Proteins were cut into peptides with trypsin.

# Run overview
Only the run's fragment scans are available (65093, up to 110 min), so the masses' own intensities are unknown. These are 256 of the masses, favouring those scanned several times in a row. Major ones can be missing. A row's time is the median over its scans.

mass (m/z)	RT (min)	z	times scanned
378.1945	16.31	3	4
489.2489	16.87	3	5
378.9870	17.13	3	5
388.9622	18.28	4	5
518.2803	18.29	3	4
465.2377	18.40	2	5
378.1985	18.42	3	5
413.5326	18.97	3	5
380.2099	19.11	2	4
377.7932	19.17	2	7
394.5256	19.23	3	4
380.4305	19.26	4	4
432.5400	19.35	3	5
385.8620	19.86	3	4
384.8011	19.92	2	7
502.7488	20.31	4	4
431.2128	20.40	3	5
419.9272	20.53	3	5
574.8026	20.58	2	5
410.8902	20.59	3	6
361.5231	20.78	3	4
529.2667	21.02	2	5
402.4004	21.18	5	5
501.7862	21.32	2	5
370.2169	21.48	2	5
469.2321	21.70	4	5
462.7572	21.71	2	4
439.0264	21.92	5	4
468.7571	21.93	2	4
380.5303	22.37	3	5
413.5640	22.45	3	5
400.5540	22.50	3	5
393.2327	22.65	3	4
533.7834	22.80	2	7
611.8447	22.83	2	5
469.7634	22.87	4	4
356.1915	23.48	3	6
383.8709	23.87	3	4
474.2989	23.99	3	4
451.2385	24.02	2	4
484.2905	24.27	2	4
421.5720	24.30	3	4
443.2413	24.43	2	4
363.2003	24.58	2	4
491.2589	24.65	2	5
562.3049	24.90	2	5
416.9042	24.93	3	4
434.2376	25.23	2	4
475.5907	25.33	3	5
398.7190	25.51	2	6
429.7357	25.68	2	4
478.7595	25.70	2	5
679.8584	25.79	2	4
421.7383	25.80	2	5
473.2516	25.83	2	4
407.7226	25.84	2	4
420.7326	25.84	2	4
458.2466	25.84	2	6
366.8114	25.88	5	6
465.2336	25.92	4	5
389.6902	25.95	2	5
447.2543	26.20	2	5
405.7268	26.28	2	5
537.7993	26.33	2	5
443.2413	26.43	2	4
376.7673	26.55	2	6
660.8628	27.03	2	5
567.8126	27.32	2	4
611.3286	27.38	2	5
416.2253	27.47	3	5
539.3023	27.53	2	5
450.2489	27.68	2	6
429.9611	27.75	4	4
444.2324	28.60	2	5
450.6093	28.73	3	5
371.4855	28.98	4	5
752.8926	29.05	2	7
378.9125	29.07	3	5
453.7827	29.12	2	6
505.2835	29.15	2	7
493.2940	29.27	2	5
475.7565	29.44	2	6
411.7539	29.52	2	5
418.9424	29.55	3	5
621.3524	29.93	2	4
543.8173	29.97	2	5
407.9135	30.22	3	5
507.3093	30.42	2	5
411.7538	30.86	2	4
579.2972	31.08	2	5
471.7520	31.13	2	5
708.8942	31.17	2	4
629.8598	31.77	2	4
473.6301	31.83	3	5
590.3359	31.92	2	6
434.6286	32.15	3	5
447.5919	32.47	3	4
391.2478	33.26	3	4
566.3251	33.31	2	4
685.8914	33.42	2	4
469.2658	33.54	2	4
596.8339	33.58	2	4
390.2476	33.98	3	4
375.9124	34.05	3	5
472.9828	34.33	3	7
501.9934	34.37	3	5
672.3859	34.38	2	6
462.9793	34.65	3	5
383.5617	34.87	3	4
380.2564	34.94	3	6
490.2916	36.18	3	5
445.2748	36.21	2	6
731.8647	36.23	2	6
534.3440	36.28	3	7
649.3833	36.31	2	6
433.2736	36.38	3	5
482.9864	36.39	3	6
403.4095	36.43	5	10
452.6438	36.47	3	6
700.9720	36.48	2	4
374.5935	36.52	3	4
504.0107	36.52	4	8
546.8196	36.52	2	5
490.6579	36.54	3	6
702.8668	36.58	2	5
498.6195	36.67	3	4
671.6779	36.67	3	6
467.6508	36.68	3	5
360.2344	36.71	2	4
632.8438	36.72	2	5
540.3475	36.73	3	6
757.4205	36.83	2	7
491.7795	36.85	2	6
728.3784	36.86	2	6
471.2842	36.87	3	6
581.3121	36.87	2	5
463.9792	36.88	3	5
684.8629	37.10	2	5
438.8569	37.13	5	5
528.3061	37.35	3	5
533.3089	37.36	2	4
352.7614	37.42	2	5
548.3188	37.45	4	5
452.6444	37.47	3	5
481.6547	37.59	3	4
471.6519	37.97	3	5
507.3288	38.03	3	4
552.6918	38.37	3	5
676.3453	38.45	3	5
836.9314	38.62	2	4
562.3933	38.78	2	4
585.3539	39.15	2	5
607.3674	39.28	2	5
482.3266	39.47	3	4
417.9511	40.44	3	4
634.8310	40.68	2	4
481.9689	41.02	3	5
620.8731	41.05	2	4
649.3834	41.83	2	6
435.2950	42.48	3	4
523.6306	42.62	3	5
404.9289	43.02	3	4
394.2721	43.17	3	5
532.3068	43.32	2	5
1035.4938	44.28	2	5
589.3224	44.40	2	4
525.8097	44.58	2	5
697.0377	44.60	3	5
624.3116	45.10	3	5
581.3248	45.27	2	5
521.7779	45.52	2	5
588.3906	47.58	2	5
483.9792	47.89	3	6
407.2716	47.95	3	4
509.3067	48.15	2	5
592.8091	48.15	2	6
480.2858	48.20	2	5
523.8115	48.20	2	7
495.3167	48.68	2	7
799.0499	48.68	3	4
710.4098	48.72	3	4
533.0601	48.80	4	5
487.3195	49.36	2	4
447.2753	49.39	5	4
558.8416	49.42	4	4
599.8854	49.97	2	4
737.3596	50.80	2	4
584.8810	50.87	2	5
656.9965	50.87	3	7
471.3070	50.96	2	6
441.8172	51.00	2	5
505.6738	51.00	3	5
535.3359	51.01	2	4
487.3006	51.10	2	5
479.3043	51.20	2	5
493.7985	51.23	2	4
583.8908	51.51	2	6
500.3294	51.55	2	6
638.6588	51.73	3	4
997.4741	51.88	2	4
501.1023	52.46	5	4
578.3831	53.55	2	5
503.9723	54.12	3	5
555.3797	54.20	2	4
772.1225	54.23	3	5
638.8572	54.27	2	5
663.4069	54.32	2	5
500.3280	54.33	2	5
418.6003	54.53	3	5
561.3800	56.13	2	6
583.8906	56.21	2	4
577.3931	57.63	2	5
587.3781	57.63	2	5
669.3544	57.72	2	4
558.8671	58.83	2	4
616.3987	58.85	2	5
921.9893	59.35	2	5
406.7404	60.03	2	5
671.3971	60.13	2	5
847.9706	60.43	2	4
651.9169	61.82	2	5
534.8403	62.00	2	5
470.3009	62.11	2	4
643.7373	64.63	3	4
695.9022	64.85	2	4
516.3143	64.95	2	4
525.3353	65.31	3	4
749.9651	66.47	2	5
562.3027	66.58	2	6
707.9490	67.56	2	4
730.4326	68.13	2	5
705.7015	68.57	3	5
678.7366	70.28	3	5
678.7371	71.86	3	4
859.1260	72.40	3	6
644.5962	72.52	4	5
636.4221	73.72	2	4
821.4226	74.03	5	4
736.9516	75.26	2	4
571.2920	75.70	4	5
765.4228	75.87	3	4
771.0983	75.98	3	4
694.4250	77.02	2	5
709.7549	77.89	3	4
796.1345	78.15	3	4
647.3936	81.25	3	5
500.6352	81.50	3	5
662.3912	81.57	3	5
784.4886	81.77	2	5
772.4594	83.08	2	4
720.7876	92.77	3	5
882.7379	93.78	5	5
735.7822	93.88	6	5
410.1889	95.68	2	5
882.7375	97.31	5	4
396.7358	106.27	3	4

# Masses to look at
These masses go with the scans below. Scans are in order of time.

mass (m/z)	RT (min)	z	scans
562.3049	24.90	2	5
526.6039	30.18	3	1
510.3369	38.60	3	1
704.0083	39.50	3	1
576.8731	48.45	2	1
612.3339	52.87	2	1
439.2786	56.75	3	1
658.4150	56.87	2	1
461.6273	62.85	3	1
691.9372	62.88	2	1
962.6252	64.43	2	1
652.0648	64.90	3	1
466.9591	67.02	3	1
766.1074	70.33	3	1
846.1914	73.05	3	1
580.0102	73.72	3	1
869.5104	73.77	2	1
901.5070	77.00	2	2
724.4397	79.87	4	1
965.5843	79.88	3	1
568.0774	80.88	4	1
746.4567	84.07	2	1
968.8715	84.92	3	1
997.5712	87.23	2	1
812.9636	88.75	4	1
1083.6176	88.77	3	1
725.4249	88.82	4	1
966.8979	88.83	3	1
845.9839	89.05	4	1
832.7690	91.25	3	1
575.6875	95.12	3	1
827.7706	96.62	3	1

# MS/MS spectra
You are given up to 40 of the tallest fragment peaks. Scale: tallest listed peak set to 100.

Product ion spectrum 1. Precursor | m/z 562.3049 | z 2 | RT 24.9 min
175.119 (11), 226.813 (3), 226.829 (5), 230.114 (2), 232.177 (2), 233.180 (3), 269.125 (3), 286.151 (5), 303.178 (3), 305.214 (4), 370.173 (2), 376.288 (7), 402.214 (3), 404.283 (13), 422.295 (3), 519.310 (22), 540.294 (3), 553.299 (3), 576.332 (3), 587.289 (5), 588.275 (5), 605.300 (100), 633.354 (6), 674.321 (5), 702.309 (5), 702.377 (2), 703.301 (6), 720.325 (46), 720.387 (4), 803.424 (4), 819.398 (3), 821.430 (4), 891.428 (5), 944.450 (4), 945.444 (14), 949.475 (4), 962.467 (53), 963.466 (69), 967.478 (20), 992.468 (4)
Annotated peaks: 175.119 [y1 +R]; 303.178 [y2 +Q]; 605.300 [y6]; 720.325 [y7 +N[Deamidated]]; 404.283 [b1 +[TMTpro]-V]; 519.310 [b2 +N[Deamidated]]; 576.332 [b3 +G]; 633.354 [b4 +G]; 720.387 [b5 +S]; 821.430 [b6 +T]; 286.151 [y2-NH3]; 587.289 [y6-H2O]; 588.275 [y6-NH3]; 703.301 [y7-NH3]; 702.377 [b5-H2O]; 803.424 [b6-H2O]; 376.288 [a1]; 553.299 [precursor-H2O++]; 230.114 [int TQ]; 305.214 [intact tag]
Ranking:
1. [TMTpro]-VN[Deamidated]GGSTQR | very high, 99%

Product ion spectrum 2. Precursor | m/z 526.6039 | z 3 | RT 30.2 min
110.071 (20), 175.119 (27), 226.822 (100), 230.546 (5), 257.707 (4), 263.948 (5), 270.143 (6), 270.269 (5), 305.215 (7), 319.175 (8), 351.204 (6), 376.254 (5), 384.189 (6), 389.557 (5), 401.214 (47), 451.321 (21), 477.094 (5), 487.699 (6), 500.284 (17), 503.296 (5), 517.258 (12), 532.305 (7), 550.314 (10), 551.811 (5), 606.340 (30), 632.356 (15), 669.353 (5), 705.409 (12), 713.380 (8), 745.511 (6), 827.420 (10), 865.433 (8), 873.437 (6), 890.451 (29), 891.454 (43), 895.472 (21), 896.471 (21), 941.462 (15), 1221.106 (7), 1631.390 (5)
Annotated peaks: 175.119 [y1 +R]; 401.214 [y3 +PE]; 500.284 [y4 +V]; 319.175 [y5++ +H]; 865.433 [y7 +NN]; 376.254 [b1 +[TMTpro]-A]; 550.314 [b3 +SS]; 713.380 [b4 +Y]; 827.420 [b5 +N]; 941.462 [b6 +N]; 384.189 [y3-NH3]; 532.305 [b3-H2O]; 110.071 [imm(H)]; 305.215 [intact tag]
Ranking:
1. [TMTpro]-ASSYNNHVPER | very high, 99%

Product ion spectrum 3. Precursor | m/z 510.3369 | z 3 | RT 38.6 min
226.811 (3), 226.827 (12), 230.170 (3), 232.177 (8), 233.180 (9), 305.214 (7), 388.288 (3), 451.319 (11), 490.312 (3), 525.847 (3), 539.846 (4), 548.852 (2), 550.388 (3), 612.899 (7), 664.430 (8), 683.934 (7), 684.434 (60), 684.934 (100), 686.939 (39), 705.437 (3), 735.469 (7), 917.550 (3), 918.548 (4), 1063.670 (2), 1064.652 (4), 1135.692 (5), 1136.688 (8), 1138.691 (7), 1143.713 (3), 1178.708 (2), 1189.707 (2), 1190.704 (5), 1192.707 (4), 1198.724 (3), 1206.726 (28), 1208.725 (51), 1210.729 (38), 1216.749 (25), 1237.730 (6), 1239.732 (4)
Annotated peaks: 451.319 [y1 +K[TMTpro]]; 550.388 [y2 +V]; 664.430 [y4 +GG]; 735.469 [y5 +A]; 490.312 [b5++]; 539.846 [b6++ +V]; 305.214 [intact tag]
Ranking:
1. [TMTpro]-GK[TMTpro]AGGVK[TMTpro] | high, 90%

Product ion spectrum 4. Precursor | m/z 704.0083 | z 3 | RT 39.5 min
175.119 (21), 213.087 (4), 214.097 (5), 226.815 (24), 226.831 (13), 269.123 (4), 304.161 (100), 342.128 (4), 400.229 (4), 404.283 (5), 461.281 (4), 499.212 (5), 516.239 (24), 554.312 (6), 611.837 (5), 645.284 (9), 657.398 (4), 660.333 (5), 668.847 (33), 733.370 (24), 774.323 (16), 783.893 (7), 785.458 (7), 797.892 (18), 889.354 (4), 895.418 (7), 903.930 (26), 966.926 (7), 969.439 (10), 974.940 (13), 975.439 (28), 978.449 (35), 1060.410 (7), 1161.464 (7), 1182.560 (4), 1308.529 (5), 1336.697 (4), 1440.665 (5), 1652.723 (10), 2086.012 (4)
Annotated peaks: 175.119 [y1 +R]; 304.161 [y2 +E]; 516.239 [y4 +PD]; 645.284 [y5 +E]; 774.323 [y6 +E]; 889.354 [y7 +D]; 1060.410 [y9 +GN]; 1161.464 [y10 +T]; 1308.529 [y11 +F]; 404.283 [b1 +[TMTpro]-V]; 554.312 [b7++]; 1336.697 [b9 +ND]; 668.847 [b9++]; 733.370 [b10++ +E]; 797.892 [b11++ +E]; 903.930 [b13++ +PD]; 499.212 [y4-NH3]; 657.398 [b3-NH3]; 785.458 [b4-NH3]; 660.333 [b9-NH3++]; 895.418 [b13-NH3++]; 213.087 [int PD]; 342.128 [int EPD]
Ranking:
1. [TMTpro]-VRNQFTGNDEEPDER | very high, 99%

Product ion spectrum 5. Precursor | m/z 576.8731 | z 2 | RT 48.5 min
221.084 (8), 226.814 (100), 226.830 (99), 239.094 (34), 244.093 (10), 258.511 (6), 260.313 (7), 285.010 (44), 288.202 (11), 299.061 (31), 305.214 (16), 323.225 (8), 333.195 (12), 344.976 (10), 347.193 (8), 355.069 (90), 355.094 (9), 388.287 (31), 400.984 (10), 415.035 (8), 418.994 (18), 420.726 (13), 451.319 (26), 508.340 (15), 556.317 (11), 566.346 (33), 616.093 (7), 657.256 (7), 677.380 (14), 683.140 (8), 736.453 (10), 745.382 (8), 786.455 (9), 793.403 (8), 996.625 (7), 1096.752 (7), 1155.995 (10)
Annotated peaks: -
Ranking: not identified

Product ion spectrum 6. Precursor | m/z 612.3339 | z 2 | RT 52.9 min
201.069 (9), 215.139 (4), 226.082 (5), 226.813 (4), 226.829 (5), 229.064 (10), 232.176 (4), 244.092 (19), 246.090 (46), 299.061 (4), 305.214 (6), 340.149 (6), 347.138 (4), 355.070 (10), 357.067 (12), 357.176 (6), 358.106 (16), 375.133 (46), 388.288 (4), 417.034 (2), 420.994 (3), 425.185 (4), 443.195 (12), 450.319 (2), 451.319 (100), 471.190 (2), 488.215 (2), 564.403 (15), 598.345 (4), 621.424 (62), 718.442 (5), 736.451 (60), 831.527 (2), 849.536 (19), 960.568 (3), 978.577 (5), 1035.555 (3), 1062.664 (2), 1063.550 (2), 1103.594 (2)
Annotated peaks: 451.319 [y1 +K[TMTpro]]; 564.403 [y2 +I]; 621.424 [y3 +G]; 736.451 [y4 +D]; 849.536 [y5 +L]; 978.577 [y6 +E]; 246.090 [b2 +MN]; 375.133 [b3 +E]; 488.215 [b4 +L]; 718.442 [y4-H2O]; 831.527 [y5-H2O]; 960.568 [y6-H2O]; 229.064 [b2-NH3]; 358.106 [b3-NH3]; 471.190 [b4-NH3]; 347.138 [a3]; 226.082 [int NE-H2O]; 244.092 [int NE]; 357.176 [int NEL]; 305.214 [intact tag]
Ranking:
1. MNELDGIK[TMTpro] | very high, 99%

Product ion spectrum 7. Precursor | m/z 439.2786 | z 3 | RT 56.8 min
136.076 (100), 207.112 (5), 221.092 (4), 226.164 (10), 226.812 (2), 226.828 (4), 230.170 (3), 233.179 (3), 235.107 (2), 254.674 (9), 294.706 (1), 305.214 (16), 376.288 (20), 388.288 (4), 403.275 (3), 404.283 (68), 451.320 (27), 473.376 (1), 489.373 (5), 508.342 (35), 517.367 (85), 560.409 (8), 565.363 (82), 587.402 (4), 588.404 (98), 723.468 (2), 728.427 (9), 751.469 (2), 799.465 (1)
Annotated peaks: 451.320 [y1 +K[TMTpro]]; 226.164 [y1++]; 508.342 [y2 +G]; 254.674 [y2++]; 565.363 [y3 +G]; 728.427 [y4 +Y]; 799.465 [y5 +A]; 404.283 [b1 +[TMTpro]-V]; 517.367 [b2 +I]; 588.404 [b3 +A]; 751.469 [b4 +Y]; 376.288 [a1]; 489.373 [a2]; 560.409 [a3]; 723.468 [a4]; 207.112 [int AY-CO]; 221.092 [int YG]; 235.107 [int AY]; 136.076 [imm(Y)]; 305.214 [intact tag]
Ranking:
1. [TMTpro]-VIAYGGK[TMTpro] | very high, 99%

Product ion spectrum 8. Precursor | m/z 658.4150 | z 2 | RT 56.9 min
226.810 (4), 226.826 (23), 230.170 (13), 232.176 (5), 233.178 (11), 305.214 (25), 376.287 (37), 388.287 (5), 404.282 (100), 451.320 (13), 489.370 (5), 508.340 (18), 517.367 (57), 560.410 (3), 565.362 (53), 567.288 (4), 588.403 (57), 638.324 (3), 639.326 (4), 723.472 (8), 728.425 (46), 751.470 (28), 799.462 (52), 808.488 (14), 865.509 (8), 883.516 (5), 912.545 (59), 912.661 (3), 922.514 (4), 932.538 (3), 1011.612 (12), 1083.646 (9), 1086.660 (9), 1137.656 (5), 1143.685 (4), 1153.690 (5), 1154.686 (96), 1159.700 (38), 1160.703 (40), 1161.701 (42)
The same neutral mass as scan 7, in a different charge state and at about the same time. Shared peaks include scan 7's b2, b3, b4, y1, y2, y3, y4 and y5.
Annotated peaks: 451.320 [y1 +K[TMTpro]]; 508.340 [y2 +G]; 565.362 [y3 +G]; 728.425 [y4 +Y]; 799.462 [y5 +A]; 912.545 [y6 +I]; 404.282 [b1 +[TMTpro]-V]; 517.367 [b2 +I]; 588.403 [b3 +A]; 751.470 [b4 +Y]; 808.488 [b5 +G]; 865.509 [b6 +G]; 376.287 [a1]; 489.370 [a2]; 560.410 [a3]; 723.472 [a4]; 305.214 [intact tag]
Ranking:
1. [TMTpro]-VIAYGGK[TMTpro] | very high, 99%

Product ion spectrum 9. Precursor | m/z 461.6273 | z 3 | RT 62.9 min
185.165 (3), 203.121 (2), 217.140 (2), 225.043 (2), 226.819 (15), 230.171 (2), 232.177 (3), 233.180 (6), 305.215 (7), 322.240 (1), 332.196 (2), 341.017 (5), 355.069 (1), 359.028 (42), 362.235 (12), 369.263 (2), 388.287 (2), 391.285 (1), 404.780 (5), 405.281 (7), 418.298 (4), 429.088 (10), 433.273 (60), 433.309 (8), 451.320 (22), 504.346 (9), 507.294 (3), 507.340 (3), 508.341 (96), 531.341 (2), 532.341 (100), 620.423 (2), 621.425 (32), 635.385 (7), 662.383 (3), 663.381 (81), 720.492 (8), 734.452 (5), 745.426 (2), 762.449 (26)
Annotated peaks: 451.320 [y1 +K[TMTpro]]; 508.341 [y2 +G]; 621.425 [y3 +I]; 720.492 [y4 +V]; 433.273 [b1 +[TMTpro]-Q]; 532.341 [b2 +V]; 663.381 [b3 +M]; 762.449 [b4 +V]; 433.309 [y1-H2O]; 745.426 [b4-NH3]; 405.281 [a1]; 504.346 [a2]; 635.385 [a3]; 734.452 [a4]; 305.215 [intact tag]
Ranking:
1. [TMTpro]-QVMVIGK[TMTpro] | very high, 99%

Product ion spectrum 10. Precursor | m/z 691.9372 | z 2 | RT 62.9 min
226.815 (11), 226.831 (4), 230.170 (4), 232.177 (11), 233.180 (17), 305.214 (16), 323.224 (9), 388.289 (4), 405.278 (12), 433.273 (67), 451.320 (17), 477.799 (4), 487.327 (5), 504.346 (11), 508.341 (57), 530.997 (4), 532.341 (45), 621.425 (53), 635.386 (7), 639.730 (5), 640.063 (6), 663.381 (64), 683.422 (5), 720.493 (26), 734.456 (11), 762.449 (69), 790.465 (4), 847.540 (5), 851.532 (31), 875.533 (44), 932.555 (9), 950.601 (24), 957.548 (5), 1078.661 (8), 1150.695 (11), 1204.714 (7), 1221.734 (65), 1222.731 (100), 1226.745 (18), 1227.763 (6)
The same neutral mass as scan 9, in a different charge state and at about the same time. Recurring here: scan 9's b1, b2, b3, b4, y1, y2, y3 and y4.
Annotated peaks: 451.320 [y1 +K[TMTpro]]; 508.341 [y2 +G]; 621.425 [y3 +I]; 720.493 [y4 +V]; 851.532 [y5 +M]; 950.601 [y6 +V]; 433.273 [b1 +[TMTpro]-Q]; 532.341 [b2 +V]; 663.381 [b3 +M]; 762.449 [b4 +V]; 875.533 [b5 +I]; 932.555 [b6 +G]; 405.278 [a1]; 504.346 [a2]; 635.386 [a3]; 734.456 [a4]; 847.540 [a5]; 683.422 [precursor-NH3++]; 305.214 [intact tag]
Ranking:
1. [TMTpro]-QVMVIGK[TMTpro] | very high, 99%

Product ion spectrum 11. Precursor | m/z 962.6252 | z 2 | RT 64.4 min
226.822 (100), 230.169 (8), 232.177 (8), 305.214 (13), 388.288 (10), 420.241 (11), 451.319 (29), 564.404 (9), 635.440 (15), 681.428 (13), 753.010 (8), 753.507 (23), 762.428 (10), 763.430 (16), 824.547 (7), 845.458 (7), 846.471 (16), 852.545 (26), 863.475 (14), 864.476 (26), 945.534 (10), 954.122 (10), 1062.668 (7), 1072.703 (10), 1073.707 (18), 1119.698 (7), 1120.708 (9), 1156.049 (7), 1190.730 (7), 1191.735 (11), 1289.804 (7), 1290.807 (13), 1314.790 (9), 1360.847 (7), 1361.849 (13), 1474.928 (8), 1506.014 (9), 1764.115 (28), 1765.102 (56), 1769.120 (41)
Annotated peaks: 451.319 [y1 +K[TMTpro]]; 564.404 [y2 +L]; 635.440 [y3 +A]; 1072.703 [y8]; 753.010 [y9++ +K[TMTpro]]; 420.241 [b1 +[TMTpro]-D]; 852.545 [b2 +K[TMTpro]]; 1062.668 [b4 +PL]; 1119.698 [b5 +G]; 1190.730 [b6 +A]; 1289.804 [b7 +V]; 1360.847 [b8 +A]; 824.547 [a2]; 305.214 [intact tag]; 1120.708 [b5 isotope]
Ranking:
1. [TMTpro]-DK[TMTpro]PLGAVALK[TMTpro] | very high, 99%

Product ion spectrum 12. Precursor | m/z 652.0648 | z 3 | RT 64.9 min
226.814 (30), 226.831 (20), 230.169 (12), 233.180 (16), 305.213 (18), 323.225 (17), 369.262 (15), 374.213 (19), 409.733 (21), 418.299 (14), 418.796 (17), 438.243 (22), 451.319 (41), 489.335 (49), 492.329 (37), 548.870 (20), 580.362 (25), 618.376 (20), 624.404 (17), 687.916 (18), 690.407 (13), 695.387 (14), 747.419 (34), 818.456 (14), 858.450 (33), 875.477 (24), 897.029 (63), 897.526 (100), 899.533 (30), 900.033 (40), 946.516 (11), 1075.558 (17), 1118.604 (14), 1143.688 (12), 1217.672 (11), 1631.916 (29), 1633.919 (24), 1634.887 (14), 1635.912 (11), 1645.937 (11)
Annotated peaks: 451.319 [y1 +K[TMTpro]]; 580.362 [y2 +E]; 695.387 [y3 +D]; 858.450 [y4 +Y]; 1118.604 [y6 +FI]; 1217.672 [y7 +V]; 369.262 [b1++ +[TMTpro]-K[TMTpro]]; 418.796 [b2++ +V]; 492.329 [b3++ +F]; 548.870 [b4++ +I]; 687.916 [b6++ +YD]; 305.213 [intact tag]
Ranking:
1. [TMTpro]-K[TMTpro]VFIYDEK[TMTpro] | very high, 99%

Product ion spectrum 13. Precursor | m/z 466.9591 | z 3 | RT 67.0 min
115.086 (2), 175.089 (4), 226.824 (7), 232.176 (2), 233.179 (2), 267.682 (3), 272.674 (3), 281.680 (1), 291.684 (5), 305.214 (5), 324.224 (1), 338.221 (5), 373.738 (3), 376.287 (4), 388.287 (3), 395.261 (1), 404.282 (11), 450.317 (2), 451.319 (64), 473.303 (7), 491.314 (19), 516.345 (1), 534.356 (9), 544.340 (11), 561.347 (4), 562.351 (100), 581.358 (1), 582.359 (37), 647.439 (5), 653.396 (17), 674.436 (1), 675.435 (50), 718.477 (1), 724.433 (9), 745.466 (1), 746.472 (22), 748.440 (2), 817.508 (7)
Annotated peaks: 451.319 [y1 +K[TMTpro]]; 582.359 [y2 +M]; 291.684 [y2++]; 653.396 [y3 +A]; 724.433 [y4 +A]; 404.282 [b1 +[TMTpro]-V]; 491.314 [b2 +S]; 562.351 [b3 +A]; 675.435 [b4 +I]; 746.472 [b5 +A]; 817.508 [b6 +A]; 473.303 [b2-H2O]; 544.340 [b3-H2O]; 376.287 [a1]; 534.356 [a3]; 647.439 [a4]; 718.477 [a5]; 305.214 [intact tag]
Ranking:
1. [TMTpro]-VSAIAAMK[TMTpro] | very high, 99%

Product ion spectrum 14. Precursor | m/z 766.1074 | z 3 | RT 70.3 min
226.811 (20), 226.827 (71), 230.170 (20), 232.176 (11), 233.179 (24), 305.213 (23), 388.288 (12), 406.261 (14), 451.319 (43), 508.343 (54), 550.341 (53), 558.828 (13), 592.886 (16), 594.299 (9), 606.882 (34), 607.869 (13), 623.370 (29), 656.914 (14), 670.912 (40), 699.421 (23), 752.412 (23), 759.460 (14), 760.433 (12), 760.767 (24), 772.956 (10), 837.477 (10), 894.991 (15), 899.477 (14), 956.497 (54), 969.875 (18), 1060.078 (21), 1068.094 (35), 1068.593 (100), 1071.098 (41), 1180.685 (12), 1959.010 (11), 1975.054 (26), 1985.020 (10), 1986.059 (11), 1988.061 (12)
Annotated peaks: 451.319 [y1 +K[TMTpro]]; 508.343 [y2 +G]; 623.370 [y3 +D]; 752.412 [y4 +E]; 899.477 [y5 +F]; 956.497 [y6 +G]; 406.261 [b1 +[TMTpro]-T]; 550.341 [b4++ +K[TMTpro]FN]; 606.882 [b5++ +L]; 670.912 [b6++ +Q]; 699.421 [b7++ +G]; 772.956 [b8++ +F]; 837.477 [b9++ +E]; 894.991 [b10++ +D]; 760.433 [precursor-NH3+++]; 305.213 [intact tag]; 760.767 [precursor-NH3+++ isotope]
Ranking:
1. [TMTpro]-TK[TMTpro]FNLQGFEDGK[TMTpro] | very high, 99%

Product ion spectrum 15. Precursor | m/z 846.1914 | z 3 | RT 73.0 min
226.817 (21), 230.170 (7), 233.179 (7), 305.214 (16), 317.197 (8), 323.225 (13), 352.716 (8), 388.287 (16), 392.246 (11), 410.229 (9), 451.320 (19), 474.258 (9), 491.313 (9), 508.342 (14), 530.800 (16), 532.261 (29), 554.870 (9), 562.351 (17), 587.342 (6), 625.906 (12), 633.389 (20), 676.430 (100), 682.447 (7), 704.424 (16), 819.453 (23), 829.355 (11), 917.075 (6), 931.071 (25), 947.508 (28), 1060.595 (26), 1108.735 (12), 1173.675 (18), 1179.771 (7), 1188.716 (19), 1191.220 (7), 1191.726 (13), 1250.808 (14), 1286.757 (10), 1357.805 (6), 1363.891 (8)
Annotated peaks: 451.320 [y1 +K[TMTpro]]; 508.342 [y2 +G]; 676.430 [y4 +PA]; 1108.735 [y5 +K[TMTpro]]; 554.870 [y5++]; 1179.771 [y6 +A]; 1250.808 [y7 +A]; 625.906 [y7++]; 1363.891 [y8 +I]; 682.447 [y8++]; 917.075 [y12++]; 392.246 [b1 +[TMTpro]-S]; 491.313 [b2 +V]; 562.351 [b3 +A]; 633.389 [b4 +A]; 704.424 [b5 +A]; 819.453 [b6 +D]; 947.508 [b7 +Q]; 1060.595 [b8 +I]; 1173.675 [b9 +I]; 1286.757 [b10 +I]; 1357.805 [b11 +A]; 931.071 [b13++ +AK[TMTpro]]; 305.214 [intact tag]
Ranking:
1. [TMTpro]-SVAAADQIIIAAK[TMTpro]PAGK[TMTpro] | very high, 99%

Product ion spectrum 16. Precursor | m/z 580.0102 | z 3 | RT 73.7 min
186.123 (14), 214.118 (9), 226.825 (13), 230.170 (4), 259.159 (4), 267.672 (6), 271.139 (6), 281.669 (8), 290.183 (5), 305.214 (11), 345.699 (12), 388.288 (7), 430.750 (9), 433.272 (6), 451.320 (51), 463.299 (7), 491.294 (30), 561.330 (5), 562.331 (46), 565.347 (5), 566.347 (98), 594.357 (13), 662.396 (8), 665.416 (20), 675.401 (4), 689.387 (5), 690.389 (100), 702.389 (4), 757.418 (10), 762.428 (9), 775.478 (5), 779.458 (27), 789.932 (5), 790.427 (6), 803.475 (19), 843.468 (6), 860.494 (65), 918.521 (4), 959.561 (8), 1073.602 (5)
Annotated peaks: 451.320 [y1 +K[TMTpro]]; 566.347 [y2 +D]; 665.416 [y3 +V]; 779.458 [y4 +N]; 491.294 [b1 +[TMTpro]-W]; 562.331 [b2 +A]; 690.389 [b3 +Q]; 803.475 [b4 +L]; 860.494 [b5 +G]; 959.561 [b6 +V]; 1073.602 [b7 +N]; 762.428 [y4-NH3]; 918.521 [y6-NH3]; 843.468 [b5-NH3]; 463.299 [a1]; 662.396 [a3]; 775.478 [a4]; 186.123 [int VN-CO]; 214.118 [int VN]; 271.139 [int GVN]; 305.214 [intact tag]
Ranking:
1. [TMTpro]-WAQLGVNVDK[TMTpro] | very high, 99%

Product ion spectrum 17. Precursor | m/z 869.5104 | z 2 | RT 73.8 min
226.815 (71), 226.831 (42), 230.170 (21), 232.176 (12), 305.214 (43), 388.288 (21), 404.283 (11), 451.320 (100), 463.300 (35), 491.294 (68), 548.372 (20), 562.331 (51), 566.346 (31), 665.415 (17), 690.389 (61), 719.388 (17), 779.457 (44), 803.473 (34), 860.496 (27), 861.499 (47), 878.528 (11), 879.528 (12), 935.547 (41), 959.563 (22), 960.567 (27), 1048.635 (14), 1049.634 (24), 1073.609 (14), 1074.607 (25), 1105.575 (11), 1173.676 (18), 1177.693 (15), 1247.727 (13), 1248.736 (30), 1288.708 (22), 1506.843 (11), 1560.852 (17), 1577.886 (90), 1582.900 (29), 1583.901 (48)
Same neutral mass as scan 16, at another charge and at about the same time. The peaks in common include that scan's b4, b5, b6, b7, y1, y2, y3 and y4.
Annotated peaks: 451.320 [y1 +K[TMTpro]]; 566.346 [y2 +D]; 665.415 [y3 +V]; 779.457 [y4 +N]; 878.528 [y5 +V]; 935.547 [y6 +G]; 1048.635 [y7 +L]; 1247.727 [y9 +AQ]; 491.294 [b1 +[TMTpro]-W]; 562.331 [b2 +A]; 690.389 [b3 +Q]; 803.473 [b4 +L]; 860.496 [b5 +G]; 959.563 [b6 +V]; 1073.609 [b7 +N]; 861.499 [y5-NH3]; 463.300 [a1]; 305.214 [intact tag]; 879.528 [y5 isotope]
Ranking:
1. [TMTpro]-WAQLGVNVDK[TMTpro] | very high, 99%

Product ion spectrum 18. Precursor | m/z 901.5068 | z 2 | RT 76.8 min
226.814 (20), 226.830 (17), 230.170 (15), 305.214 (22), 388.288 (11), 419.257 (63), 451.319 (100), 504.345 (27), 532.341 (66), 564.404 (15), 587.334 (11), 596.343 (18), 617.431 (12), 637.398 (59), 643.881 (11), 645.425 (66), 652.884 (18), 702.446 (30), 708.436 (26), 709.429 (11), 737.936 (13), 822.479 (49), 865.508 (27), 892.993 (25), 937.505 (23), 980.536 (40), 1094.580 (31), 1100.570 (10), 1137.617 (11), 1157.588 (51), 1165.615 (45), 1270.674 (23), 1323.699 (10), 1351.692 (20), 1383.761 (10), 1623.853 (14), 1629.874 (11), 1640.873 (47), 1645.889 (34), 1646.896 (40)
Annotated peaks: 451.319 [y1 +K[TMTpro]]; 637.398 [y2 +W]; 708.436 [y3 +A]; 822.479 [y4 +N]; 937.505 [y5 +D]; 1100.570 [y6 +Y]; 1157.588 [y7 +G]; 1270.674 [y8 +L]; 1383.761 [y9 +L]; 419.257 [b1 +[TMTpro]-N]; 532.341 [b2 +L]; 645.425 [b3 +L]; 702.446 [b4 +G]; 865.508 [b5 +Y]; 980.536 [b6 +D]; 1094.580 [b7 +N]; 1165.615 [b8 +A]; 1351.692 [b9 +W]; 504.345 [a2]; 617.431 [a3]; 1137.617 [a8]; 1323.699 [a9]; 892.993 [precursor-NH3++]; 305.214 [intact tag]
Ranking:
1. [TMTpro]-NLLGYDNAWK[TMTpro] | very high, 99%

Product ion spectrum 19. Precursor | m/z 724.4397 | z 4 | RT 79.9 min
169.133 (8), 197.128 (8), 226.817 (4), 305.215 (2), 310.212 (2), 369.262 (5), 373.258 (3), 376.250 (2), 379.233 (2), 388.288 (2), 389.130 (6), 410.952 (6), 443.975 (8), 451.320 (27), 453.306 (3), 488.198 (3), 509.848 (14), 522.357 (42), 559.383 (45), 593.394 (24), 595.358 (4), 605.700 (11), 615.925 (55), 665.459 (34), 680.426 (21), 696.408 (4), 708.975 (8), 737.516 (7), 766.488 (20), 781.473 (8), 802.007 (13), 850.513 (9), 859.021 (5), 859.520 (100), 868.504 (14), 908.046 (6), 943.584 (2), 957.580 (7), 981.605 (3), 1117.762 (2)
Annotated peaks: 451.320 [y1 +K[TMTpro]]; 522.357 [y2 +A]; 593.394 [y3 +A]; 680.426 [y4 +S]; 781.473 [y5 +T]; 868.504 [y6 +S]; 737.516 [b1 +[TMTpro]-K[TMTpro]]; 369.262 [b1++]; 453.306 [b3++ +PA]; 509.848 [b4++ +L]; 1117.762 [b5 +V]; 559.383 [b5++]; 615.925 [b6++ +I]; 665.459 [b7++ +V]; 708.975 [b8++ +S]; 766.488 [b9++ +D]; 802.007 [b10++ +A]; 859.520 [b11++ +D]; 908.046 [b12++ +P]; 957.580 [b13++ +V]; 850.513 [b11-H2O++]; 169.133 [int PV-CO]; 197.128 [int PV]; 310.212 [int PVI]; 389.130 [int SDAD]; 305.215 [intact tag]
Ranking:
1. [TMTpro]-K[TMTpro]PALVIVSDADPVISTSAAK[TMTpro] | very high, 99%

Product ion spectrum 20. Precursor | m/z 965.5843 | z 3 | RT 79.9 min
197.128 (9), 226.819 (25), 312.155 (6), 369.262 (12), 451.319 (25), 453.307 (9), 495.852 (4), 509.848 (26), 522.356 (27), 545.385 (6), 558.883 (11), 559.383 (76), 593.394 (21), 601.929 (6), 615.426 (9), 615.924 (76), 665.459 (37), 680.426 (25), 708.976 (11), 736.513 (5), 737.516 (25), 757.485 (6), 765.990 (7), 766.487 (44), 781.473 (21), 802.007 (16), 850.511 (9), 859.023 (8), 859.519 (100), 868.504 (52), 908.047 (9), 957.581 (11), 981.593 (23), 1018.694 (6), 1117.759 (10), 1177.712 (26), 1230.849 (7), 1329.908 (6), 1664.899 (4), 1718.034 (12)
Same neutral mass as scan 19, at another charge and at about the same time. Shared peaks include that scan's b12++, b13++, y1, y2, y3, y4, y5 and y6.
Annotated peaks: 451.319 [y1 +K[TMTpro]]; 522.356 [y2 +A]; 593.394 [y3 +A]; 680.426 [y4 +S]; 781.473 [y5 +T]; 868.504 [y6 +S]; 981.593 [y7 +I]; 1177.712 [y9 +PV]; 1664.899 [y14]; 737.516 [b1 +[TMTpro]-K[TMTpro]]; 369.262 [b1++]; 453.307 [b3++ +PA]; 1018.694 [b4 +L]; 509.848 [b4++]; 1117.759 [b5 +V]; 559.383 [b5++]; 1230.849 [b6 +I]; 615.924 [b6++]; 1329.908 [b7 +V]; 665.459 [b7++]; 708.976 [b8++ +S]; 766.487 [b9++ +D]; 802.007 [b10++ +A]; 1718.034 [b11 +D]; 859.519 [b11++]; 908.047 [b12++ +P]; 957.581 [b13++ +V]; 757.485 [b9-H2O++]; 197.128 [int PV]; 312.155 [int DPV]
Ranking:
1. [TMTpro]-K[TMTpro]PALVIVSDADPVISTSAAK[TMTpro] | very high, 99%

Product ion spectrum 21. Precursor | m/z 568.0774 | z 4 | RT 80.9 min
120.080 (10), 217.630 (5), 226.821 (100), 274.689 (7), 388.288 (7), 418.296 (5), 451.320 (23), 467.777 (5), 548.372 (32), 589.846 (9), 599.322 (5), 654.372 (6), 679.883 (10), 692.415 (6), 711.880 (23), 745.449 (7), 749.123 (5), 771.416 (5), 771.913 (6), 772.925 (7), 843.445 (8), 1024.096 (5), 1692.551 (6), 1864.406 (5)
Annotated peaks: 451.320 [y1 +K[TMTpro]]; 548.372 [y2 +P]; 274.689 [y2++]; 599.322 [b2 +[TMTpro]-M[Oxidation]F]; 589.846 [b4++ +FK[TMTpro]]; 654.372 [b5++ +E]; 711.880 [b6++ +D]; 120.080 [imm(F)]
Ranking:
1. [TMTpro]-M[Oxidation]FFK[TMTpro]EDWIPK[TMTpro] | very high, 99%

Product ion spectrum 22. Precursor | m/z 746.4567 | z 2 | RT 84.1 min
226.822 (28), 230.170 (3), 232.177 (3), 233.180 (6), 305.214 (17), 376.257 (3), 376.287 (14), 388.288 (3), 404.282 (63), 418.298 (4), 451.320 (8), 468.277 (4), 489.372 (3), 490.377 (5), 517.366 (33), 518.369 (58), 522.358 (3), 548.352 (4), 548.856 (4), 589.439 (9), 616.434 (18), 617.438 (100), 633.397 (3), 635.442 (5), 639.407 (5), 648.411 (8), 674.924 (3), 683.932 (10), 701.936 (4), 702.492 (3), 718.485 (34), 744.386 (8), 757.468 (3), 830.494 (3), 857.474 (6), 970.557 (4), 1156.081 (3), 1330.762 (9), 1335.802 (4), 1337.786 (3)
Annotated peaks: 522.358 [y2 +K[TMTpro]A]; 635.442 [y3 +L]; 468.277 [b1 +[TMTpro]-Y]; 744.386 [b3 +FE]; 857.474 [b4 +I]; 970.557 [b5 +L]; 701.936 [b6++ +K[TMTpro]]; 305.214 [intact tag]
Ranking:
1. [TMTpro]-YFEILK[TMTpro]A | high, 90%

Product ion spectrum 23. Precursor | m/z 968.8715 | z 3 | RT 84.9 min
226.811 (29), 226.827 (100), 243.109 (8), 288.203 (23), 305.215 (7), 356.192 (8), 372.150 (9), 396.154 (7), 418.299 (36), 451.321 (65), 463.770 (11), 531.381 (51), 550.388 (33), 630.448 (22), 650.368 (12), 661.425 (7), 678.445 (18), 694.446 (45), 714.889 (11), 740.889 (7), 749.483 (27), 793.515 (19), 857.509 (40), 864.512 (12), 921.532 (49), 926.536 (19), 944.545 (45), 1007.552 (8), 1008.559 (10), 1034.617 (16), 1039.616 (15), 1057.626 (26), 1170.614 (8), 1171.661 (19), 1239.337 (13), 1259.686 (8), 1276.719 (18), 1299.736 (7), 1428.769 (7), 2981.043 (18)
Annotated peaks: 451.321 [y1 +K[TMTpro]]; 550.388 [y2 +V]; 678.445 [y3 +Q]; 749.483 [y4 +A]; 864.512 [y5 +D]; 921.532 [y6 +G]; 1034.617 [y7 +L]; 1276.719 [y10 +GAN]; 418.299 [b1 +[TMTpro]-L]; 531.381 [b2 +I]; 694.446 [b3 +Y]; 857.509 [b4 +Y]; 944.545 [b5 +S]; 1057.626 [b6 +L]; 1171.661 [b7 +N]; 1299.736 [b8 +Q]; 1428.769 [b9 +E]; 661.425 [y3-NH3]; 1259.686 [y10-NH3]; 926.536 [b5-H2O]; 1039.616 [b6-H2O]; 243.109 [int NQ]; 356.192 [int LNQ]; 372.150 [int NQE]; 305.215 [intact tag]
Ranking:
1. [TMTpro]-LIYYSLNQESIGANLGDAQVK[TMTpro] | very high, 99%

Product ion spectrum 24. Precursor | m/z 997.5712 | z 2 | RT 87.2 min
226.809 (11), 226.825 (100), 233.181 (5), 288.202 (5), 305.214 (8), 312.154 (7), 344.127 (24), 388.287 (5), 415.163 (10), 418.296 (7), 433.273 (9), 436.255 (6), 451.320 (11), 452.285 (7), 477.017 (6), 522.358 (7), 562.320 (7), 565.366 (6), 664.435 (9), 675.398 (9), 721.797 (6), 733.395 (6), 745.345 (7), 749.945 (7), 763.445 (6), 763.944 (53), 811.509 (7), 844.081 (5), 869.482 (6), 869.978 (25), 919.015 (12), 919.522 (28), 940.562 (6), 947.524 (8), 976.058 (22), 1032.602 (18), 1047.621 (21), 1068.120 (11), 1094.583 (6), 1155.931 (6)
Annotated peaks: 451.320 [y1 +K[TMTpro]]; 522.358 [y2 +A]; 1047.621 [y6]; 433.273 [b1 +[TMTpro]-Q]; 733.395 [b3 +NW]; 947.524 [b5 +TI]; 305.214 [intact tag]
Ranking:
1. [TMTpro]-QNWTIPEWLAK[TMTpro] | high, 90%

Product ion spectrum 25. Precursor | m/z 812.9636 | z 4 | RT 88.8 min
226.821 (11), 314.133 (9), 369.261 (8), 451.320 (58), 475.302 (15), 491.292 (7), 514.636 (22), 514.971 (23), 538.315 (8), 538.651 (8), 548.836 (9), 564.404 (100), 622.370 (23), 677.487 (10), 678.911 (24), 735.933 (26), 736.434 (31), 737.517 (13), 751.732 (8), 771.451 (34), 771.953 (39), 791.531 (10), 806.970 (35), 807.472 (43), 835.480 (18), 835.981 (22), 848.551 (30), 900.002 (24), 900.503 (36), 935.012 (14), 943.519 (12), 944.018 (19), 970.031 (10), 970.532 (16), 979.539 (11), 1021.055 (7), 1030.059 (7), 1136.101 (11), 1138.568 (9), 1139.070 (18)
Annotated peaks: 451.320 [y1 +K[TMTpro]]; 564.404 [y2 +I]; 677.487 [y3 +I]; 791.531 [y4 +N]; 848.551 [y5 +G]; 737.517 [b1 +[TMTpro]-K[TMTpro]]; 369.261 [b1++]; 475.302 [b3++ +PD]; 548.836 [b4++ +F]; 622.370 [b5++ +F]; 678.911 [b6++ +L]; 735.933 [b7++ +N]; 771.451 [b8++ +A]; 806.970 [b9++ +A]; 835.480 [b10++ +G]; 900.002 [b11++ +E]; 943.519 [b12++ +S]; 935.012 [b12-NH3++]; 970.031 [b13-H2O++]; 970.532 [b13-NH3++]; 1021.055 [b14-NH3++]; 1136.101 [b16-NH3++]; 736.434 [b7++ isotope]; 771.953 [b8++ isotope]; 807.472 [b9++ isotope]; 835.981 [b10++ isotope]; 900.503 [b11++ isotope]; 944.018 [b12++ isotope]
Ranking:
1. [TMTpro]-K[TMTpro]PDFFLNAAGESATETIGNIIK[TMTpro] | very high, 99%

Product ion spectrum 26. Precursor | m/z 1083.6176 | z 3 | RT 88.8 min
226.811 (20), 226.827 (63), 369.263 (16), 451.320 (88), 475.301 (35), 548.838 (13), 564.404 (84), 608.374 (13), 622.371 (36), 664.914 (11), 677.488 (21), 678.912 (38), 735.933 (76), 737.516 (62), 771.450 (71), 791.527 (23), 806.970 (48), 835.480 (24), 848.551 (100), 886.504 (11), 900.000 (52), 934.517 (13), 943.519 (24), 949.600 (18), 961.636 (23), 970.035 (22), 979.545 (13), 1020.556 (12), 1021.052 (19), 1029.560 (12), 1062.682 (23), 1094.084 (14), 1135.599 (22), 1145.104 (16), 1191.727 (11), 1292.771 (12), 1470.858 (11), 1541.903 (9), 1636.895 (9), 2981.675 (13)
Same neutral mass as scan 25, in a different charge state and at about the same time. Shared peaks include scan 25's b10++, b11++, b12++, y1, y2, y3, y4 and y5.
Annotated peaks: 451.320 [y1 +K[TMTpro]]; 564.404 [y2 +I]; 677.488 [y3 +I]; 791.527 [y4 +N]; 848.551 [y5 +G]; 961.636 [y6 +I]; 1062.682 [y7 +T]; 1191.727 [y8 +E]; 1292.771 [y9 +T]; 1636.895 [y13]; 737.516 [b1 +[TMTpro]-K[TMTpro]]; 369.263 [b1++]; 949.600 [b3 +PD]; 475.301 [b3++]; 548.838 [b4++ +F]; 622.371 [b5++ +F]; 678.912 [b6++ +L]; 1470.858 [b7 +N]; 735.933 [b7++]; 1541.903 [b8 +A]; 771.450 [b8++]; 806.970 [b9++ +A]; 835.480 [b10++ +G]; 900.000 [b11++ +E]; 943.519 [b12++ +S]; 1029.560 [b14++ +AT]; 1094.084 [b15++ +E]; 934.517 [b12-H2O++]; 970.035 [b13-H2O++]; 1020.556 [b14-H2O++]; 1021.052 [b14-NH3++]; 1135.599 [b16-H2O++]
Ranking:
1. [TMTpro]-K[TMTpro]PDFFLNAAGESATETIGNIIK[TMTpro] | very high, 99%

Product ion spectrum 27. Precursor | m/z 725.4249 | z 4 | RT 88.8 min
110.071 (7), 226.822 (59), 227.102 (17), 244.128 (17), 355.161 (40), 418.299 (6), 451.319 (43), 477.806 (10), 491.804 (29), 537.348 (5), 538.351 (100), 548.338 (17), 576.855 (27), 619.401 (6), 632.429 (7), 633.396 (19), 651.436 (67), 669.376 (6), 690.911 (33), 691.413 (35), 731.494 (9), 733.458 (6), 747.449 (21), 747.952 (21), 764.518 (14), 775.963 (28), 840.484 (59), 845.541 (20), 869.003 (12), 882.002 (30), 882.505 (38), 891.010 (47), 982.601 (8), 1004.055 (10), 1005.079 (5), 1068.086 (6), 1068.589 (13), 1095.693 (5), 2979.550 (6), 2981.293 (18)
Annotated peaks: 451.319 [y1 +K[TMTpro]]; 538.351 [y2 +S]; 651.436 [y3 +L]; 764.518 [y4 +I]; 418.299 [b1 +[TMTpro]-L]; 632.429 [b3 +TL]; 731.494 [b4 +V]; 845.541 [b5 +N]; 982.601 [b6 +H]; 491.804 [b6++]; 1095.693 [b7 +L]; 576.855 [b8++ +G]; 633.396 [b9++ +I]; 690.911 [b10++ +D]; 747.449 [b11++ +L]; 775.963 [b12++ +G]; 840.484 [b13++ +E]; 891.010 [b14++ +T]; 1004.055 [b16++ +PE]; 1068.086 [b17++ +Q]; 882.002 [b14-H2O++]; 227.102 [int PE]; 355.161 [int PEQ]; 110.071 [imm(H)]; 691.413 [b10++ isotope]; 747.952 [b11++ isotope]; 882.505 [b14-H2O++ isotope]; 1068.589 [b17++ isotope]
Ranking:
1. [TMTpro]-LTLVNHLGIDLGETPEQILSK[TMTpro] | very high, 99%

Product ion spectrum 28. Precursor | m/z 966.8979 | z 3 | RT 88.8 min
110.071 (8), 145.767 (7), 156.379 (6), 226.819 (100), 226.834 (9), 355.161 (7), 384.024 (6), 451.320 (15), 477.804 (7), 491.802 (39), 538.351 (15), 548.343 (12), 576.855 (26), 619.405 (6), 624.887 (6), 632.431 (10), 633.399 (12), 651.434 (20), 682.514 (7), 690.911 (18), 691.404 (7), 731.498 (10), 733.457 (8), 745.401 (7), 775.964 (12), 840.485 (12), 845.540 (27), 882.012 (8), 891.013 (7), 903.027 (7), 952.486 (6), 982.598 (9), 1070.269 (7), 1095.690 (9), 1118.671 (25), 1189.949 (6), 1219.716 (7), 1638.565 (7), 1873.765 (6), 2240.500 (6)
Same neutral mass as scan 27, in a different charge state and at about the same time. The peaks in common include scan 27's b9++, b10++, b12++, b13++, b14++, y1, y2 and y3.
Annotated peaks: 451.320 [y1 +K[TMTpro]]; 538.351 [y2 +S]; 651.434 [y3 +L]; 1118.671 [y7]; 1219.716 [y8 +T]; 632.431 [b3 +[TMTpro]-LTL]; 731.498 [b4 +V]; 845.540 [b5 +N]; 982.598 [b6 +H]; 491.802 [b6++]; 1095.690 [b7 +L]; 548.343 [b7++]; 576.855 [b8++ +G]; 633.399 [b9++ +I]; 690.911 [b10++ +D]; 775.964 [b12++ +LG]; 840.485 [b13++ +E]; 891.013 [b14++ +T]; 624.887 [b9-NH3++]; 355.161 [int PEQ]; 110.071 [imm(H)]
Ranking:
1. [TMTpro]-LTLVNHLGIDLGETPEQILSK[TMTpro] | very high, 99%

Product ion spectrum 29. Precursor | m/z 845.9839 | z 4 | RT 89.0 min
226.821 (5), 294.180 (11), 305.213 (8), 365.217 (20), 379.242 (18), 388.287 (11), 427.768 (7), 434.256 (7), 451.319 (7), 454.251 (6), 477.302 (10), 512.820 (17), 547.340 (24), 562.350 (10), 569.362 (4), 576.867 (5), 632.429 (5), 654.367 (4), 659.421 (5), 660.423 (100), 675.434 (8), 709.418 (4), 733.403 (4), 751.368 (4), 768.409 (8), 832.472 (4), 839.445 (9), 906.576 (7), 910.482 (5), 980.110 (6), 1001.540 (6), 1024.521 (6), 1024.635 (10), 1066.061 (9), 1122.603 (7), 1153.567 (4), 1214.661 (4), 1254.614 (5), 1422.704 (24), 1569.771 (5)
Annotated peaks: 454.251 [y4]; 654.367 [y6 +TV]; 768.409 [y7 +N]; 839.445 [y8 +A]; 910.482 [y9 +A]; 1024.521 [y10 +N]; 1153.567 [y11 +E]; 1254.614 [y12 +T]; 1422.704 [y14 +PA]; 1569.771 [y15 +F]; 1001.540 [y16++ +K[TMTpro]]; 1066.061 [y17++ +E]; 1122.603 [y18++ +L]; 1214.661 [y20++ +AL]; 434.256 [b1 +[TMTpro]-E]; 547.340 [b2 +L]; 660.423 [b3 +L]; 1024.635 [b7]; 906.576 [b11++]; 980.110 [b12++ +F]; 632.429 [a3]; 294.180 [int PPV]; 365.217 [int PPVA]; 562.350 [int EK[TMTpro]]; 675.434 [int LEK[TMTpro]]; 709.418 [int EK[TMTpro]F]; 305.213 [intact tag]
Ranking:
1. [TMTpro]-ELLPPVALLEK[TMTpro]FPATENAANTVAHAR | very high, 99%

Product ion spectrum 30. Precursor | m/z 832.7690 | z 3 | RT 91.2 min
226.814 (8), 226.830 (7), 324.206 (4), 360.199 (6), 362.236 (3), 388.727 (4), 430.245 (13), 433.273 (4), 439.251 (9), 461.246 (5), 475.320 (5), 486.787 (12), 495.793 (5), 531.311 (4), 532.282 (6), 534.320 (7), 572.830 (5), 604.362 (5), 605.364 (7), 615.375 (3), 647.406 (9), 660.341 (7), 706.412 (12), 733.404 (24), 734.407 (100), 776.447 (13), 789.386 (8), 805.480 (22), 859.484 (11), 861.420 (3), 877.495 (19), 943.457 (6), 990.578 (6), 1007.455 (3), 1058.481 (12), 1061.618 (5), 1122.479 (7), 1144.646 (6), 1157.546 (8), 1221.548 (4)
Annotated peaks: 360.199 [y3 +GQR]; 461.246 [y4 +T]; 532.282 [y5 +A]; 660.341 [y6 +Q]; 789.386 [y7 +E]; 1007.455 [y9 +M[Oxidation]A]; 1122.479 [y10 +D]; 1221.548 [y11 +V]; 433.273 [b1 +[TMTpro]-Q]; 534.320 [b2 +T]; 647.406 [b3 +I]; 776.447 [b4 +E]; 877.495 [b5 +T]; 990.578 [b6 +I]; 1061.618 [b7 +A]; 943.457 [y9-CH4SO]; 1058.481 [y10-CH4SO]; 859.484 [b5-H2O]; 1144.646 [b8-H2O]
Ranking:
1. [TMTpro]-QTIETIATLVDM[Oxidation]AEQATGQR | very high, 99%

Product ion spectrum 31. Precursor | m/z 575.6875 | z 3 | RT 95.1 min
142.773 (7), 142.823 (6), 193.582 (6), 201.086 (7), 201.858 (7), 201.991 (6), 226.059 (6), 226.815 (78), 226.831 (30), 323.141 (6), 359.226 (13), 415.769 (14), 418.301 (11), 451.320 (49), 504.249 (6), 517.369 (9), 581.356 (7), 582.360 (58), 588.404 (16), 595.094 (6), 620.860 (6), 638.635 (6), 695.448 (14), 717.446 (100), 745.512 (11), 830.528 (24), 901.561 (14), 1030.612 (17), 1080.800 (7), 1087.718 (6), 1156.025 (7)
Annotated peaks: 451.320 [y1 +K[TMTpro]]; 582.360 [y2 +M]; 695.448 [y3 +L]; 418.301 [b1 +[TMTpro]-I]; 517.369 [b2 +V]; 588.404 [b3 +A]; 717.446 [b4 +E]; 830.528 [b5 +L]; 901.561 [b6 +A]; 1030.612 [b7 +E]; 201.086 [int AE]
Ranking:
1. [TMTpro]-IVAELAELMK[TMTpro] | very high, 99%

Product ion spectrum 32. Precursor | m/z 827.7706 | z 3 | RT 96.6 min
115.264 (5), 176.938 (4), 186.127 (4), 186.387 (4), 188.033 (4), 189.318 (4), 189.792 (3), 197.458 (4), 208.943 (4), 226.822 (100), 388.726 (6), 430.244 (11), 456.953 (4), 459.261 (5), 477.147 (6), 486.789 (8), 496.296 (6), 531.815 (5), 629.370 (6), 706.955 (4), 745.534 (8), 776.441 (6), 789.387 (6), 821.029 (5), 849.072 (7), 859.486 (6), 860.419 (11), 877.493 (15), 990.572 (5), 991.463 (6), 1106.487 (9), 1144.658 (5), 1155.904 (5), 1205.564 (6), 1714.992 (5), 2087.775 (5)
Annotated peaks: 789.387 [y7]; 860.419 [y8 +A]; 991.463 [y9 +M]; 1106.487 [y10 +D]; 1205.564 [y11 +V]; 776.441 [b4]; 877.493 [b5 +T]; 990.572 [b6 +I]; 859.486 [b5-H2O]; 1144.658 [b8-H2O]
Ranking:
1. [TMTpro]-QTIETIATLVDMAEQATGQR isolated at M+1 | high, 90%

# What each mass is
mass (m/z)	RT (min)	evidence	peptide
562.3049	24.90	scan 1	[TMTpro]-VN[Deamidated]GGSTQR
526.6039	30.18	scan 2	[TMTpro]-ASSYNNHVPER
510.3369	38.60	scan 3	[TMTpro]-GK[TMTpro]AGGVK[TMTpro]
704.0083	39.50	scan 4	[TMTpro]-VRNQFTGNDEEPDER
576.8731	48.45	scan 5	unlabelled
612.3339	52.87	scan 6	MNELDGIK[TMTpro]
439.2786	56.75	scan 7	[TMTpro]-VIAYGGK[TMTpro]
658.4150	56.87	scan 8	[TMTpro]-VIAYGGK[TMTpro]
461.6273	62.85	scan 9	[TMTpro]-QVMVIGK[TMTpro]
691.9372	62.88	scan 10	[TMTpro]-QVMVIGK[TMTpro]
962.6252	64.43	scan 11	[TMTpro]-DK[TMTpro]PLGAVALK[TMTpro]
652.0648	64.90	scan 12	[TMTpro]-K[TMTpro]VFIYDEK[TMTpro]
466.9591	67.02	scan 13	[TMTpro]-VSAIAAMK[TMTpro]
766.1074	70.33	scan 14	[TMTpro]-TK[TMTpro]FNLQGFEDGK[TMTpro]
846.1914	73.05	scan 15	[TMTpro]-SVAAADQIIIAAK[TMTpro]PAGK[TMTpro]
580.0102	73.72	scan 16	[TMTpro]-WAQLGVNVDK[TMTpro]
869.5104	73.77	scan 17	[TMTpro]-WAQLGVNVDK[TMTpro]
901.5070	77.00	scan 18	[TMTpro]-NLLGYDNAWK[TMTpro]
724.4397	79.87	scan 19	[TMTpro]-K[TMTpro]PALVIVSDADPVISTSAAK[TMTpro]
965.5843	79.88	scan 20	[TMTpro]-K[TMTpro]PALVIVSDADPVISTSAAK[TMTpro]
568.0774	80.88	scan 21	[TMTpro]-M[Oxidation]FFK[TMTpro]EDWIPK[TMTpro]
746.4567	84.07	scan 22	[TMTpro]-YFEILK[TMTpro]A
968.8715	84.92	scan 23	[TMTpro]-LIYYSLNQESIGANLGDAQVK[TMTpro]
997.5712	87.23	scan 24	[TMTpro]-QNWTIPEWLAK[TMTpro]
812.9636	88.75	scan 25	[TMTpro]-K[TMTpro]PDFFLNAAGESATETIGNIIK[TMTpro]
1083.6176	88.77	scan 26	[TMTpro]-K[TMTpro]PDFFLNAAGESATETIGNIIK[TMTpro]
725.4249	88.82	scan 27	[TMTpro]-LTLVNHLGIDLGETPEQILSK[TMTpro]
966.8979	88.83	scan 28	[TMTpro]-LTLVNHLGIDLGETPEQILSK[TMTpro]
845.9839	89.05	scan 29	[TMTpro]-ELLPPVALLEK[TMTpro]FPATENAANTVAHAR
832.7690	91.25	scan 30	[TMTpro]-QTIETIATLVDM[Oxidation]AEQATGQR
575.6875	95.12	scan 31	[TMTpro]-IVAELAELMK[TMTpro]
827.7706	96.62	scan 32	[TMTpro]-QTIETIATLVDMAEQATGQR isolated at M+1